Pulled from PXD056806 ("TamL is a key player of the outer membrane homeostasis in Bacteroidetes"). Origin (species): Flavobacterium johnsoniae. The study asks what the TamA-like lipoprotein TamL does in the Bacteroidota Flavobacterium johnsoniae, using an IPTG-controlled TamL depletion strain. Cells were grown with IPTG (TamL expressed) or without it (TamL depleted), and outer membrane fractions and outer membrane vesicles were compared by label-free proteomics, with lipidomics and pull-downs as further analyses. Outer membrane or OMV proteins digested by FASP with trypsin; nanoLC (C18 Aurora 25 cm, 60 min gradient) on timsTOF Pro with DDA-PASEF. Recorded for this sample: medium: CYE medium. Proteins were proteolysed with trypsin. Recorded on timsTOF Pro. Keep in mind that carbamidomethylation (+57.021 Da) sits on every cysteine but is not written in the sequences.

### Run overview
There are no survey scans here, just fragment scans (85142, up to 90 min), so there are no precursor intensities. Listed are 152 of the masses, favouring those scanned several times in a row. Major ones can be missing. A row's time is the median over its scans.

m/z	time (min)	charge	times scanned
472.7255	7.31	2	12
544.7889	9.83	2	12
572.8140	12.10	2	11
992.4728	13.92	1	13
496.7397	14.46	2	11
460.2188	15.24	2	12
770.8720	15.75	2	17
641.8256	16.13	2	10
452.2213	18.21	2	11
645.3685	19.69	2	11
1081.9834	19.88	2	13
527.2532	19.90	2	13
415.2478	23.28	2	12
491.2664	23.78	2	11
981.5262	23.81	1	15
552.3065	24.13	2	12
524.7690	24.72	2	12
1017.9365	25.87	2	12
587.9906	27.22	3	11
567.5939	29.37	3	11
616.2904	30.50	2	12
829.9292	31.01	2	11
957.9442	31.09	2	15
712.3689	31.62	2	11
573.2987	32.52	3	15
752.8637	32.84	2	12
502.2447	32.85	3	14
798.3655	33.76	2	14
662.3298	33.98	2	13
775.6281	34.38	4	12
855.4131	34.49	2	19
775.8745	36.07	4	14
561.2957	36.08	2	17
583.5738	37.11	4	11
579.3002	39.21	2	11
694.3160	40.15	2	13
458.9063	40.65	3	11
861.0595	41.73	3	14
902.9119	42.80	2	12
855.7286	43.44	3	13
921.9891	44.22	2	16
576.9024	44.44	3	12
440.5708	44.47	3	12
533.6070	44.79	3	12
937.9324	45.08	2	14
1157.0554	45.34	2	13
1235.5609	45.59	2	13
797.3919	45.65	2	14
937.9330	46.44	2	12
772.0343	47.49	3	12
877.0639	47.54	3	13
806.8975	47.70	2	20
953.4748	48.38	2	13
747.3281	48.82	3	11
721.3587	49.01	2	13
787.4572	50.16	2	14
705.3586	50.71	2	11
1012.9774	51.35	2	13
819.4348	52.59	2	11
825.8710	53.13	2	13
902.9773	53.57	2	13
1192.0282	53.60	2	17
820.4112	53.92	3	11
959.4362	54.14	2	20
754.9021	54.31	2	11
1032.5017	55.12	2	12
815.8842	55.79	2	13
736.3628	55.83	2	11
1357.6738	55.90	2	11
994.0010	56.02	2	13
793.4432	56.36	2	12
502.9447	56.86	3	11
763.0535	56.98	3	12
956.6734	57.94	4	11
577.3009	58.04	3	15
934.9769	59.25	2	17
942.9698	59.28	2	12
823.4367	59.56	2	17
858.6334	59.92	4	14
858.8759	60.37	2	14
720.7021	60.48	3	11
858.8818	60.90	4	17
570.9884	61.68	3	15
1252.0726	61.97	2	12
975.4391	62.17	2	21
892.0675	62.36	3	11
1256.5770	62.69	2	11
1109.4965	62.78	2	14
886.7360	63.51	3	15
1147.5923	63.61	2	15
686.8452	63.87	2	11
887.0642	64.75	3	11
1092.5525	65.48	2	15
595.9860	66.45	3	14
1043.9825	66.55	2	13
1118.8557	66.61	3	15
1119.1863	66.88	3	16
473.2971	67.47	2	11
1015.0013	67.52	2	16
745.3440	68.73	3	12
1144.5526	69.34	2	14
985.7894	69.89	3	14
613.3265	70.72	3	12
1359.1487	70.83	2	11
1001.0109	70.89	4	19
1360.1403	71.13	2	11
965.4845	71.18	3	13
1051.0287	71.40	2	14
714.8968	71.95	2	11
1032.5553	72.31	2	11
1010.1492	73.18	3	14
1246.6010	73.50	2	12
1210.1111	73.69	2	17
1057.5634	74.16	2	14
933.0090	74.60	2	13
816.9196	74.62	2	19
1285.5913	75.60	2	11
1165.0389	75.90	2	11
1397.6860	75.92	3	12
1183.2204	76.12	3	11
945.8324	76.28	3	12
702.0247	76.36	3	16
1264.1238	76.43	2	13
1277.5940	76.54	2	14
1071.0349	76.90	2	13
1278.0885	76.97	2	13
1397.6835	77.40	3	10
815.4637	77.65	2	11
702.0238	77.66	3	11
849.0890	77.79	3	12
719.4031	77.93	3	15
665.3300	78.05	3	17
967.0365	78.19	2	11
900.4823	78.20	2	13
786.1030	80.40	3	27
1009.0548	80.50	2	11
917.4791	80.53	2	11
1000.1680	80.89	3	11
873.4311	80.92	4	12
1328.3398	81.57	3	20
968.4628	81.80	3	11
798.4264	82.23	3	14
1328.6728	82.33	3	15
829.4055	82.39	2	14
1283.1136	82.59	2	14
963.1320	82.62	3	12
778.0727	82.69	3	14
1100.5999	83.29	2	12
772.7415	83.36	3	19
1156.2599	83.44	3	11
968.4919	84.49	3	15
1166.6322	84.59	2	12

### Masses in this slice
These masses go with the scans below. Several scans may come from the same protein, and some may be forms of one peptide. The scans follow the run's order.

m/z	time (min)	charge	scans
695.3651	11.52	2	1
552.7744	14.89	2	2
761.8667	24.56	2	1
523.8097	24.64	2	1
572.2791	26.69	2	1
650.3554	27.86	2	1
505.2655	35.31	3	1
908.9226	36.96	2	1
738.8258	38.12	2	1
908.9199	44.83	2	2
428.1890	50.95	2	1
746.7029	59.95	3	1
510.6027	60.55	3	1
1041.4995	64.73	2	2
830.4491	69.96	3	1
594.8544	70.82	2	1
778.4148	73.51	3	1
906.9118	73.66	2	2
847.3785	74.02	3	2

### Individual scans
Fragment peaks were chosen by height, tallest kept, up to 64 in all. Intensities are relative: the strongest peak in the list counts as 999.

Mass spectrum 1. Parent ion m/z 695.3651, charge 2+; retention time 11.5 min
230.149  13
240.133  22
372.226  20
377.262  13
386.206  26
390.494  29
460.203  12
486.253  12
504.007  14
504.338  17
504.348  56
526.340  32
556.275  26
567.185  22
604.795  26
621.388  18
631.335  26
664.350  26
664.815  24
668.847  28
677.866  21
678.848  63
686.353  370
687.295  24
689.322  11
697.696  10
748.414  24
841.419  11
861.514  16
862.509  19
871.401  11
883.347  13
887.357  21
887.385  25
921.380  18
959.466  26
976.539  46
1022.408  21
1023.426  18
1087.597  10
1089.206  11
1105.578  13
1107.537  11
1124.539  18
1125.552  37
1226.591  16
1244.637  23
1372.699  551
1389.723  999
Proposed sequence: QGVEDLEDKKTK - 0.99
Protein: Hypothetical lipoprotein (Fjoh_2036, A5FIA1)
Identified fragments:
y4 504.348
y6 +ED 748.414
y7 +L 861.514
y8 +D 976.539
y9 +E 1105.578
y11²⁺ +GV 631.335
y2-H2O 230.149
y11-NH3 1244.637
b10-H2O 1124.539
b10-NH3 1125.552
b11-NH3 1226.591
parent-H2O²⁺ 686.353
parent 1389.723
int(DKK) 372.226
int(LEDK) 486.253

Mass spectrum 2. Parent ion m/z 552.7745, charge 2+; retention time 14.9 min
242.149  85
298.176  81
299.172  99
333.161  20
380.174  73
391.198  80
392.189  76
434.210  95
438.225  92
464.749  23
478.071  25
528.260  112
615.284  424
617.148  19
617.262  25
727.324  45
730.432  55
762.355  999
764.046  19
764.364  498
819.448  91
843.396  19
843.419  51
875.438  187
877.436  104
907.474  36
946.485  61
Proposed sequence: TGAIFSHESR - 0.99
Protein: Na+/H+ antiporter (Fjoh_4062, A5FCK8)
Identified fragments:
y3 +ESR 391.198
y4 +H 528.260
y5 +S 615.284
y6 +F 762.355
y7 +I 875.438
y7²⁺ 438.225
y8 +A 946.485
b8 843.396
int(GAI) 242.149

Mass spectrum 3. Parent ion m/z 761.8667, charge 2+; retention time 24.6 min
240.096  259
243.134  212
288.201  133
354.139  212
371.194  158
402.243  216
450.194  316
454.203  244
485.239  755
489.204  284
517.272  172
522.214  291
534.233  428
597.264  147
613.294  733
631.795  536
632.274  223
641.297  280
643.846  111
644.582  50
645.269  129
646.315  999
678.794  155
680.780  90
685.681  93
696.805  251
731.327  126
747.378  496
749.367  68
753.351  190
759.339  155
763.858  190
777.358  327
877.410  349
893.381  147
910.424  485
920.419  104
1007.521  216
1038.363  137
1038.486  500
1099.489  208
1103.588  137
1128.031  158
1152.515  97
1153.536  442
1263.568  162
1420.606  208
Proposed sequence: LEQNQYTEDNIR - 0.90
Protein: DNA topoisomerase (ATP-hydrolyzing) (SAMN05444388_105218, A0A1M5P320)
Identified fragments:
y2 +IR 288.201
y3 +N 402.243
y4 +D 517.272
y5 +E 646.315
y6 +T 747.378
y7 +Y 910.424
y8 +Q 1038.486
y9 +N 1152.515
b2 +LE 243.134
b3 +Q 371.194
b4 +N 485.239
b5 +Q 613.294
b7 +YT 877.410
y10-NH3 1263.568
y10-H2O²⁺ 631.795
y10-NH3²⁺ 632.274
y11-NH3²⁺ 696.805
b6-NH3 759.339
parent-NH3²⁺ 753.351
int(QNQY) 534.233

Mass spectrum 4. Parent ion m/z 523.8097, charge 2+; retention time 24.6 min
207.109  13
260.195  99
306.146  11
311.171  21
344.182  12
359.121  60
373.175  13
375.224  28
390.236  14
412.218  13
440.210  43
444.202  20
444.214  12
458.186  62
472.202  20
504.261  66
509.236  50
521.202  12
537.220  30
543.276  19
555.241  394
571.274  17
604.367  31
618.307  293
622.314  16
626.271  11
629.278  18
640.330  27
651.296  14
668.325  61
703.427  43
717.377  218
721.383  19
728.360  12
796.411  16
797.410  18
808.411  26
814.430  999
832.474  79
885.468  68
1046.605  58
Proposed sequence: TIEVTIKDK - 0.90
Protein: DNA topoisomerase (ATP-hydrolyzing) (SAMN05444388_105218, A0A1M5P320)
Identified fragments:
y3 +KDK 390.236
y5 +TI 604.367
y6 +V 703.427
y7 +E 832.474
b3 +TIE 344.182
parent 1046.605
Apparently also in the isolation window: YAPVNEDIK, charge 2, m/z 524.77; its peaks: y2 260.195, y3 375.224, y5 618.307, y6 717.377, y7 814.430, y8 885.468

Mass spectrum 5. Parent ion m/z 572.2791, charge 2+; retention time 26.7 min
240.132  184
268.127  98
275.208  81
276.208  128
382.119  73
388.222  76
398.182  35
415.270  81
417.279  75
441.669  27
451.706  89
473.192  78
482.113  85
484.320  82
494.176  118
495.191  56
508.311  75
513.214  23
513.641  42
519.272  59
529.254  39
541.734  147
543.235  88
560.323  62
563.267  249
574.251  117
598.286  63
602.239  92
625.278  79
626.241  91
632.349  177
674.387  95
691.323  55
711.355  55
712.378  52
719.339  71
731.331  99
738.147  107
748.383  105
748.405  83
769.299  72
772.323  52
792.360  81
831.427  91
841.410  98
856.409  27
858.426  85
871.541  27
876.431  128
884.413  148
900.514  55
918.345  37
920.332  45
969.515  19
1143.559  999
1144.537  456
Proposed sequence: (-17.03)-QGVEDLEDKK - 0.90
Protein: Hypothetical lipoprotein (Fjoh_2036, A5FIA1)
Identified fragments:
y2 +KK 275.208
y4 +ED 519.272
y5 +L 632.349
y7 +ED 876.431
b3 +(-17.03)-QGV 268.127
b6 +EDL 625.278
y7-H2O 858.426
b5-H2O 494.176
a3 240.132
parent-H2O²⁺ 563.267

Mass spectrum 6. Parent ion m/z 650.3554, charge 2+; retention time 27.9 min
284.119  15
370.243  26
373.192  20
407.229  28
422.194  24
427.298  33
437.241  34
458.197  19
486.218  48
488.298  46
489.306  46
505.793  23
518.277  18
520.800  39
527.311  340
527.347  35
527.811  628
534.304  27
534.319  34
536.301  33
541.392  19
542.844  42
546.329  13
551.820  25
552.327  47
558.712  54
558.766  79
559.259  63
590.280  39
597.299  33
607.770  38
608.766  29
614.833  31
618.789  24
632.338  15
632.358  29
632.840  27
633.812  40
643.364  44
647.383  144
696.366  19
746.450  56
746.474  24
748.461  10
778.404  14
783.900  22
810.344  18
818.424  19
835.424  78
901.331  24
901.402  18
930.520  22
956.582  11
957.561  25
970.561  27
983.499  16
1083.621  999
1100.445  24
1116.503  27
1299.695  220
Proposed sequence: no reliable match

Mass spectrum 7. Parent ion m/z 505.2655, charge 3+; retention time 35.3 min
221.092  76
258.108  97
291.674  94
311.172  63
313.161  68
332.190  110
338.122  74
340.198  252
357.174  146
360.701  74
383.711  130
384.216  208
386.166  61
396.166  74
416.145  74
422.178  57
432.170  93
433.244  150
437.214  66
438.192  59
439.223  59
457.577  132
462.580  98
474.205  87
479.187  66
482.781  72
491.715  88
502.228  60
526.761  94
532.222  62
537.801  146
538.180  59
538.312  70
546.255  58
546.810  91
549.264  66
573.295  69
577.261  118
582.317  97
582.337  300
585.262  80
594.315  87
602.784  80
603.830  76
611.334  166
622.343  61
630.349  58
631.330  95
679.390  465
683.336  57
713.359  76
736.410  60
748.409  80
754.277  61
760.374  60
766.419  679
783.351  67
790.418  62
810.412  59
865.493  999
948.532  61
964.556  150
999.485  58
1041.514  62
Proposed sequence: AGYEQVVSPHIGQK isolated at M+1 - 0.90
Protein: Threonine--tRNA ligase (thrS, A5FP01)
Identified fragments:
y3 +GQK 332.190
y5 +HI 582.337
y5²⁺ 291.674
y6 +P 679.390
y6²⁺ 340.198
y7 +S 766.419
y7²⁺ 383.711
y8 +V 865.493
y8²⁺ 433.244
y9 +V 964.556
y9²⁺ 482.781
y10²⁺ +Q 546.810
y11²⁺ +E 611.334
y7-H2O 748.409
y10-H2O²⁺ 537.801
int(GY) 221.092
int(EQ) 258.108
int(EQV) 357.174
y7²⁺ M+1 384.216

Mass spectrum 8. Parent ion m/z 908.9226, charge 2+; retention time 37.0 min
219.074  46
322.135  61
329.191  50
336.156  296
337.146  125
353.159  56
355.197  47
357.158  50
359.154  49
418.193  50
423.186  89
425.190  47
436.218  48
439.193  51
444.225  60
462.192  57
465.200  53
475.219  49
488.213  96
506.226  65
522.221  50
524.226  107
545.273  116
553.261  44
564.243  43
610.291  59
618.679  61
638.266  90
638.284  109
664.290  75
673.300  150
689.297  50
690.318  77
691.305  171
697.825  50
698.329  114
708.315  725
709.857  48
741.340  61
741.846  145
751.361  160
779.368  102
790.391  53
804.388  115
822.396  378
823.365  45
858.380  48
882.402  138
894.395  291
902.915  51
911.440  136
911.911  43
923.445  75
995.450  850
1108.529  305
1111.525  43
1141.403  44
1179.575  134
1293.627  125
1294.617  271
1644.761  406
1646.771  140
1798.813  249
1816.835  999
Proposed sequence: unassigned

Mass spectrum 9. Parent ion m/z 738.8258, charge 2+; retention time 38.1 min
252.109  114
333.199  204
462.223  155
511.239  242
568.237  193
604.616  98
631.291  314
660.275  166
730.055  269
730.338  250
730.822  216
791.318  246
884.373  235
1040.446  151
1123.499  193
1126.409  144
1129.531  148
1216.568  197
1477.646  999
Proposed sequence: ESHNTSIDMEWK - 0.60
Protein: Hypothetical lipoprotein (Fjoh_2036, A5FIA1), if the peptide is right
Identified fragments:
y9 1123.499
b8 884.373

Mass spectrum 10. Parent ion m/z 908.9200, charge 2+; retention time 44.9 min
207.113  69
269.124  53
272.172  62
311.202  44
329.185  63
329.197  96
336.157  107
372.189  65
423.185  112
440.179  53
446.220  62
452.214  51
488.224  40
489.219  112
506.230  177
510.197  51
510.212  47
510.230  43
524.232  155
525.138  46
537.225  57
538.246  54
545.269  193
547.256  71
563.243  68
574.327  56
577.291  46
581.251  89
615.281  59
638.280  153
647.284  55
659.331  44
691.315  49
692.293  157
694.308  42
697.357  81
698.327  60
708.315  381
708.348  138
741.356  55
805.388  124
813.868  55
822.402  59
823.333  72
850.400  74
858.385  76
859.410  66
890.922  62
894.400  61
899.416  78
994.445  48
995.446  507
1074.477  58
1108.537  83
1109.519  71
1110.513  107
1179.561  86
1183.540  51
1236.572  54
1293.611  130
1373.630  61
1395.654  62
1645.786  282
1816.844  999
Proposed sequence: not identified

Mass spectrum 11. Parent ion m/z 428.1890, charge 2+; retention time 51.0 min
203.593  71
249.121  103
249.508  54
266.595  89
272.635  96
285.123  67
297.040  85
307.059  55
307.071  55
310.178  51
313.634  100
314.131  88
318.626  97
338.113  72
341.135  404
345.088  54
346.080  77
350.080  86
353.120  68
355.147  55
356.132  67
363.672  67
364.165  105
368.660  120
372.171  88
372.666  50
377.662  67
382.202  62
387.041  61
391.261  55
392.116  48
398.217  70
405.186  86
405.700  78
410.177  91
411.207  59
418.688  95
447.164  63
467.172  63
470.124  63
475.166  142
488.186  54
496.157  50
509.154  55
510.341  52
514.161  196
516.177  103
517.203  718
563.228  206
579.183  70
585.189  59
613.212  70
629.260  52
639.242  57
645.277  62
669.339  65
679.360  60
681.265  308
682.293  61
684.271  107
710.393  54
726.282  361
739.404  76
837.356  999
Proposed sequence: unassigned

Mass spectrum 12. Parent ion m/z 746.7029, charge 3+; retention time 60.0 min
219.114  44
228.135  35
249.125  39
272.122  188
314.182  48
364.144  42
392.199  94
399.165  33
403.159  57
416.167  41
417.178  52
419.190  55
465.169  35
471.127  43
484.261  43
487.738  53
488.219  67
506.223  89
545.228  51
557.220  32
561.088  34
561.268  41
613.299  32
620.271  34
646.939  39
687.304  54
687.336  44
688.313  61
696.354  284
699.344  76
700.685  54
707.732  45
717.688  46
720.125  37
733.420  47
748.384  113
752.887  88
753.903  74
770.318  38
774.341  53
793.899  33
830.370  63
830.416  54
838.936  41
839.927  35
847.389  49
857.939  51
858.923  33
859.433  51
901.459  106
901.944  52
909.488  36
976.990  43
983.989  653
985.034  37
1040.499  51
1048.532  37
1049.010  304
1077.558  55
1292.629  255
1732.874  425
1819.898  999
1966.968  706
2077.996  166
Proposed sequence: AAEFSGGNLVSEEDVIDTTKR - 0.90
Protein: DNA topoisomerase (ATP-hydrolyzing) (SAMN05444388_105218, A0A1M5P320)
Identified fragments:
y6 733.420
y11 1292.629
y12²⁺ +V 696.354
y13²⁺ +L 752.887
y16 +GGN 1732.874
y17 +S 1819.898
y18 +F 1966.968
y18²⁺ 983.989
y19³⁺ +E 699.344
b3 +AAE 272.122
b4 +F 419.190
b5 +S 506.223
b7 +GG 620.271
b9 +NL 847.389
y12-H2O²⁺ 687.336
y16-H2O²⁺ 857.939
y17-H2O²⁺ 901.459
y17-NH3²⁺ 901.944
y19-H2O 2077.996
b5-H2O 488.219
b6-H2O 545.228
b9-NH3 830.370
int(NL) 228.135

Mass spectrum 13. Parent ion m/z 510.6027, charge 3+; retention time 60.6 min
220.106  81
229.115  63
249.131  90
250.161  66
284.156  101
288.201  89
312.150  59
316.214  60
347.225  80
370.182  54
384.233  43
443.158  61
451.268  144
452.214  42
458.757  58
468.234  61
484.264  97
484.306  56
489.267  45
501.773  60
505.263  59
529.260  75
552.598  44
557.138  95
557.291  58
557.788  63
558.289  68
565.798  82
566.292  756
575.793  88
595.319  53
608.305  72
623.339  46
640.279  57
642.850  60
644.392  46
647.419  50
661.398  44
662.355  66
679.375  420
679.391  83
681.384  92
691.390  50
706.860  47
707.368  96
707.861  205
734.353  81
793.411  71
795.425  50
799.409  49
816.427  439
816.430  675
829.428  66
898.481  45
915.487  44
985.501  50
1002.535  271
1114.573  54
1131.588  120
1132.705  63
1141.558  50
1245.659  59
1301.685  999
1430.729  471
Proposed sequence: VEGIESVHLDYIR - 0.99
Protein: Hypothetical lipoprotein (Fjoh_2036, A5FIA1)
Identified fragments:
y2 +IR 288.201
y3 +Y 451.268
y4 +D 566.292
y5 +L 679.375
y6 +H 816.430
y7 +V 915.487
y8 +S 1002.535
y8²⁺ 501.773
y9 +E 1131.588
y11 +GI 1301.685
y12 +E 1430.729
b2 +VE 229.115
y5-NH3 662.355
y6-NH3 799.409
y7-NH3 898.481
y8-NH3 985.501
y9-NH3 1114.573
y9-H2O²⁺ 557.291
y9-NH3²⁺ 557.788
y12-H2O²⁺ 706.860
y12-NH3²⁺ 707.368
int(LDYI) 505.263
y9-NH3²⁺ M+1 558.289

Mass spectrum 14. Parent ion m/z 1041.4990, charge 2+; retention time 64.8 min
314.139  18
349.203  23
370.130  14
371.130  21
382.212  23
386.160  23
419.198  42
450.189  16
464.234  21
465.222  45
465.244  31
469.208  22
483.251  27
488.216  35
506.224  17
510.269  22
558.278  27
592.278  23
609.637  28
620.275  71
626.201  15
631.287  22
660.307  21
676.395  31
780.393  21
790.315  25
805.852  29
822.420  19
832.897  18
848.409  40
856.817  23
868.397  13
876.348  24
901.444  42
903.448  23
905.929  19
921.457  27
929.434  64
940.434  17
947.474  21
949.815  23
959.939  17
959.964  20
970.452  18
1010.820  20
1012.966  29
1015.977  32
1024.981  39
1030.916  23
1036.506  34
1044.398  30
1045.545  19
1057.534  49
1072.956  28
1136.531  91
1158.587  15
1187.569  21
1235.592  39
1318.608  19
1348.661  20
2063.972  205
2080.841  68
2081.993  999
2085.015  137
Compared with scan 12, this peptide measures about 156.10 Da lighter. The peaks in common include scan 12's b4, b5 and b7. Shifted by that mass, divided by the ion's charge: that scan's y11 to 1136.531 (y10 here), y18²⁺ to 905.929 (y17²⁺ here).
Proposed sequence: AAEFSGGNLVSEEDVIDTTK - 0.99
Protein: DNA topoisomerase (ATP-hydrolyzing) (SAMN05444388_105218, A0A1M5P320)
Identified fragments:
y3 +TTK 349.203
y4 +D 464.234
y6 +VI 676.395
y10 1136.531
y11 +V 1235.592
y12 +L 1348.661
y17²⁺ 905.929
y18²⁺ +E 970.452
b4 419.198
b5 +S 506.224
b7 +GG 620.275
y8-NH3 903.448
b5-H2O 488.216
b10-NH3 929.434
parent 2081.993

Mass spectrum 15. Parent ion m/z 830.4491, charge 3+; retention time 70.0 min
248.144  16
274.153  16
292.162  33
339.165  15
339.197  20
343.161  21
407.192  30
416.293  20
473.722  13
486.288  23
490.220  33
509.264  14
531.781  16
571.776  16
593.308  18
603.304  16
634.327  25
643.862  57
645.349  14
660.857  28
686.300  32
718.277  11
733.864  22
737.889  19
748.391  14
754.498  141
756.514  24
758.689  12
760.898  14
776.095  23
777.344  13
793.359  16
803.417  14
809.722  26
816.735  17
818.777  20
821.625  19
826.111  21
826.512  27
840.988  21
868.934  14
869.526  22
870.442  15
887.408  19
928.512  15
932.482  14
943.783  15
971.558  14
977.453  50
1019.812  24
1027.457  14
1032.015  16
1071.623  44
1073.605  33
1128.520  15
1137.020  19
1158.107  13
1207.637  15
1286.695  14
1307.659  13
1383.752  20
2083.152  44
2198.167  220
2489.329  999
Proposed sequence: YKDGGIDEVLINTTTDPQLLKR - 0.90
Protein: Hypothetical lipoprotein (Fjoh_2036, A5FIA1)
Identified fragments:
y3 +LKR 416.293
y6 +PQL 754.498
y7 +D 869.526
y9 +TT 1071.623
y11 +NT 1286.695
y11²⁺ 643.862
y16²⁺ 928.512
y19 +GGI 2083.152
y20 +D 2198.167
y21³⁺ +K 776.095
b2 +YK 292.162
b3 +D 407.192
b6 +GGI 634.327
b9 +DEV 977.453
b21²⁺ 1158.107
b2-H2O 274.153
b11-H2O²⁺ 593.308
parent 2489.329
int(DGGI) 343.161

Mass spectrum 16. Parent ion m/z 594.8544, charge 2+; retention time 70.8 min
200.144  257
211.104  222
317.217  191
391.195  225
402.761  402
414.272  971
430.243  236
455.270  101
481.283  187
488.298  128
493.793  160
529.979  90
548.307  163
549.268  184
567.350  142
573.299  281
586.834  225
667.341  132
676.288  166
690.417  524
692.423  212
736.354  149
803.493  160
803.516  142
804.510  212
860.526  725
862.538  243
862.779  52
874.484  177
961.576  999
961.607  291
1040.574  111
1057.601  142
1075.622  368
Proposed sequence: INTGIYIPGLK - 0.99
Protein: Hypothetical lipoprotein (Fjoh_2036, A5FIA1)
Identified fragments:
y3 +GLK 317.217
y4 +P 414.272
y6 +YI 690.417
y7 +I 803.493
y8 +G 860.526
y9 +T 961.576
y9²⁺ 481.283
y10 +N 1075.622
y10-H2O 1057.601
b2-NH3 211.104

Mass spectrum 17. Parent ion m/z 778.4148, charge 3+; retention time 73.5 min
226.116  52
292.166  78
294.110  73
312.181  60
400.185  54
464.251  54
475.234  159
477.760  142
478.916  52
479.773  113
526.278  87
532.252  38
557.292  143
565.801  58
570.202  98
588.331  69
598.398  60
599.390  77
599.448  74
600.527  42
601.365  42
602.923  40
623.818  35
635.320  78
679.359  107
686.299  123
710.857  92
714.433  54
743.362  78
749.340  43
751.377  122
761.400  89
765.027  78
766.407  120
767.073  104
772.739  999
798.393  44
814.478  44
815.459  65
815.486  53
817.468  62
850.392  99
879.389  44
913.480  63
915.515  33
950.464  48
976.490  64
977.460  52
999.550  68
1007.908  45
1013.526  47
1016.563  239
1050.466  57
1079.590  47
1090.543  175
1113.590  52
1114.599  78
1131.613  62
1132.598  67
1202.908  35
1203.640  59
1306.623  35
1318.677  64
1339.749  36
Relative to scan 15, this peptide measures about 156.10 Da lighter. Recurring here: scan 15's b2 and b9. Shifted by that mass, divided by the ion's charge: that scan's y6 to 598.398 (y5 here), y9 to 915.515 (y8 here), y11²⁺ to 565.801 (y10²⁺ here).
Proposed sequence: YKDGGIDEVLINTTTDPQLLK - 0.90
Protein: Hypothetical lipoprotein (Fjoh_2036, A5FIA1)
Identified fragments:
y5 598.398
y7 +TD 814.478
y8 +T 915.515
y9 +T 1016.563
y10²⁺ +N 565.801
b2 +YK 292.166
b7 749.340
b9 +EV 977.460
b10 +L 1090.543
b11 +I 1203.640
y9-NH3 999.550
y10-NH3 1113.590
y10-NH3²⁺ 557.292
y12-NH3 1339.749
b14-H2O²⁺ 751.377
parent-NH3³⁺ 772.739

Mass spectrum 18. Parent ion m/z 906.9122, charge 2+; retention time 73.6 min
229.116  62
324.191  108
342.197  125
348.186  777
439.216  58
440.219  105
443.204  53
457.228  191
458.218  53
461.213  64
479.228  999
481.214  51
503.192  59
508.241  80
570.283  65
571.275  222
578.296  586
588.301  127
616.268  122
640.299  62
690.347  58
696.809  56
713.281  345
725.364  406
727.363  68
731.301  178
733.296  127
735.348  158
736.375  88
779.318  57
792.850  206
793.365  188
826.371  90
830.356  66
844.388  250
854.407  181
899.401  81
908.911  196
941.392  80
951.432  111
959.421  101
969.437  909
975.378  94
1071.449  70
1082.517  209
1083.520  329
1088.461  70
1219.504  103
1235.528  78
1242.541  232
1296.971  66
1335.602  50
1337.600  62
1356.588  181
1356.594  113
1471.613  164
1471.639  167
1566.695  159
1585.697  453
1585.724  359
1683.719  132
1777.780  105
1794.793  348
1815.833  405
Proposed sequence: EVLDNCIDEFVMGSGK - 0.99
Protein: DNA topoisomerase (ATP-hydrolyzing) (SAMN05444388_105218, A0A1M5P320)
Identified fragments:
y4 348.186
y5 +M 479.228
y6 +V 578.296
y7 +F 725.364
y8 +E 854.407
y9 +D 969.437
y10 +I 1082.517
y11 +C 1242.541
y12 +N 1356.594
y13 +D 1471.613
y14²⁺ +L 792.850
b2 +EV 229.116
b3 +L 342.197
b4 +D 457.228
b5 +N 571.275
b6 +C 731.301
b7 +I 844.388
b8 +D 959.421
b9 +E 1088.461
b10 +F 1235.528
y5-H2O 461.213
y9-H2O 951.432
y14-H2O 1566.695
b3-H2O 324.191
b4-H2O 439.216
b6-H2O 713.281
b7-H2O 826.371
b8-H2O 941.392
int(LDNC) 503.192

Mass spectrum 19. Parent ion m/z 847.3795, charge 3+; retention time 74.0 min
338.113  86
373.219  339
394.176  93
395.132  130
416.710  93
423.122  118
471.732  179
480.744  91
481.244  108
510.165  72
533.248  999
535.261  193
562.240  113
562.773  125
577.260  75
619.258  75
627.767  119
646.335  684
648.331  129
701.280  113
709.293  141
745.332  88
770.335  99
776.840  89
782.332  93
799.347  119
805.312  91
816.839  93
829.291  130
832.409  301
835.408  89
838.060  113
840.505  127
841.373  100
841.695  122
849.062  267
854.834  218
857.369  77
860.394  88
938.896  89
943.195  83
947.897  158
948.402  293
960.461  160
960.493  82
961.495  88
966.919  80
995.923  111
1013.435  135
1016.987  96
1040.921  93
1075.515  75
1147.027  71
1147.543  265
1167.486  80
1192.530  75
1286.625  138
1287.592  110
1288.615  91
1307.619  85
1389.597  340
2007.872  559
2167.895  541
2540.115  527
Proposed sequence: SCFDNRPYVDYYQWLCPTR - 0.99
Protein: Hypothetical lipoprotein (Fjoh_2036, A5FIA1)
Identified fragments:
y3 +PTR 373.219
y4 +C 533.248
y5 +L 646.335
y6 +W 832.409
y6²⁺ 416.710
y7 +Q 960.461
y7²⁺ 480.744
y17²⁺ 1147.027
b3 +SCF 395.132
b4 +D 510.165
b10²⁺ 627.767
b11²⁺ +Y 709.293
b14²⁺ +YQW 947.897
b15 +L 2007.872
b16 +C 2167.895
y7-H2O²⁺ 471.732
b10-NH3²⁺ 619.258
b14-H2O²⁺ 938.896
b15-NH3²⁺ 995.923
parent-H2O³⁺ 841.373
parent-NH3³⁺ 841.695
parent 2540.115
y7²⁺ M+1 481.244
b14²⁺ M+1 948.402

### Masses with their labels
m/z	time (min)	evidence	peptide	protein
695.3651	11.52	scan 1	QGVEDLEDKKTK	Hypothetical lipoprotein (A5FIA1)
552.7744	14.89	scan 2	TGAIFSHESR	Na+/H+ antiporter (A5FCK8)
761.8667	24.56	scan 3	LEQNQYTEDNIR	DNA topoisomerase (ATP-hydrolyzing) (A0A1M5P320)
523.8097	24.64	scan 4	TIEVTIKDK	DNA topoisomerase (ATP-hydrolyzing) (A0A1M5P320)
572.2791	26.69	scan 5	(-17.03)-QGVEDLEDKK	Hypothetical lipoprotein (A5FIA1)
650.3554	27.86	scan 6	no label	-
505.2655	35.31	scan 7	AGYEQVVSPHIGQK isolated at M+1	thrS
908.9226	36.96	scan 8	no label	-
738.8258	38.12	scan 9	ESHNTSIDMEWK (uncertain)	Hypothetical lipoprotein (A5FIA1), if the peptide is right
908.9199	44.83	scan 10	no label	-
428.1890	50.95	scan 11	no label	-
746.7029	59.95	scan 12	AAEFSGGNLVSEEDVIDTTKR	DNA topoisomerase (ATP-hydrolyzing) (A0A1M5P320)
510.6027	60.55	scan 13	VEGIESVHLDYIR	Hypothetical lipoprotein (A5FIA1)
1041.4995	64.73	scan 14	AAEFSGGNLVSEEDVIDTTK	DNA topoisomerase (ATP-hydrolyzing) (A0A1M5P320)
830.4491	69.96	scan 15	YKDGGIDEVLINTTTDPQLLKR	Hypothetical lipoprotein (A5FIA1)
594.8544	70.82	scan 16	INTGIYIPGLK	Hypothetical lipoprotein (A5FIA1)
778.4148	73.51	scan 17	YKDGGIDEVLINTTTDPQLLK	Hypothetical lipoprotein (A5FIA1)
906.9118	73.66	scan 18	EVLDNCIDEFVMGSGK	DNA topoisomerase (ATP-hydrolyzing) (A0A1M5P320)
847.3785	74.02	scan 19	SCFDNRPYVDYYQWLCPTR	Hypothetical lipoprotein (A5FIA1)

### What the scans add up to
- Scans 1, 5, 13, 15, 16, 17 and 19: 7 peptides of Hypothetical lipoprotein (Fjoh_2036, A5FIA1). These scans cover residues 52-73, 115-133, 150-162 and 294-316 of its 360 residues. Scan 9 may belong here too.
- Scans 3, 4, 12, 14 and 18: 5 peptides of DNA topoisomerase (ATP-hydrolyzing) (SAMN05444388_105218, A0A1M5P320). These scans cover residues 2-13, 48-72 and 139-159 of its 622 residues.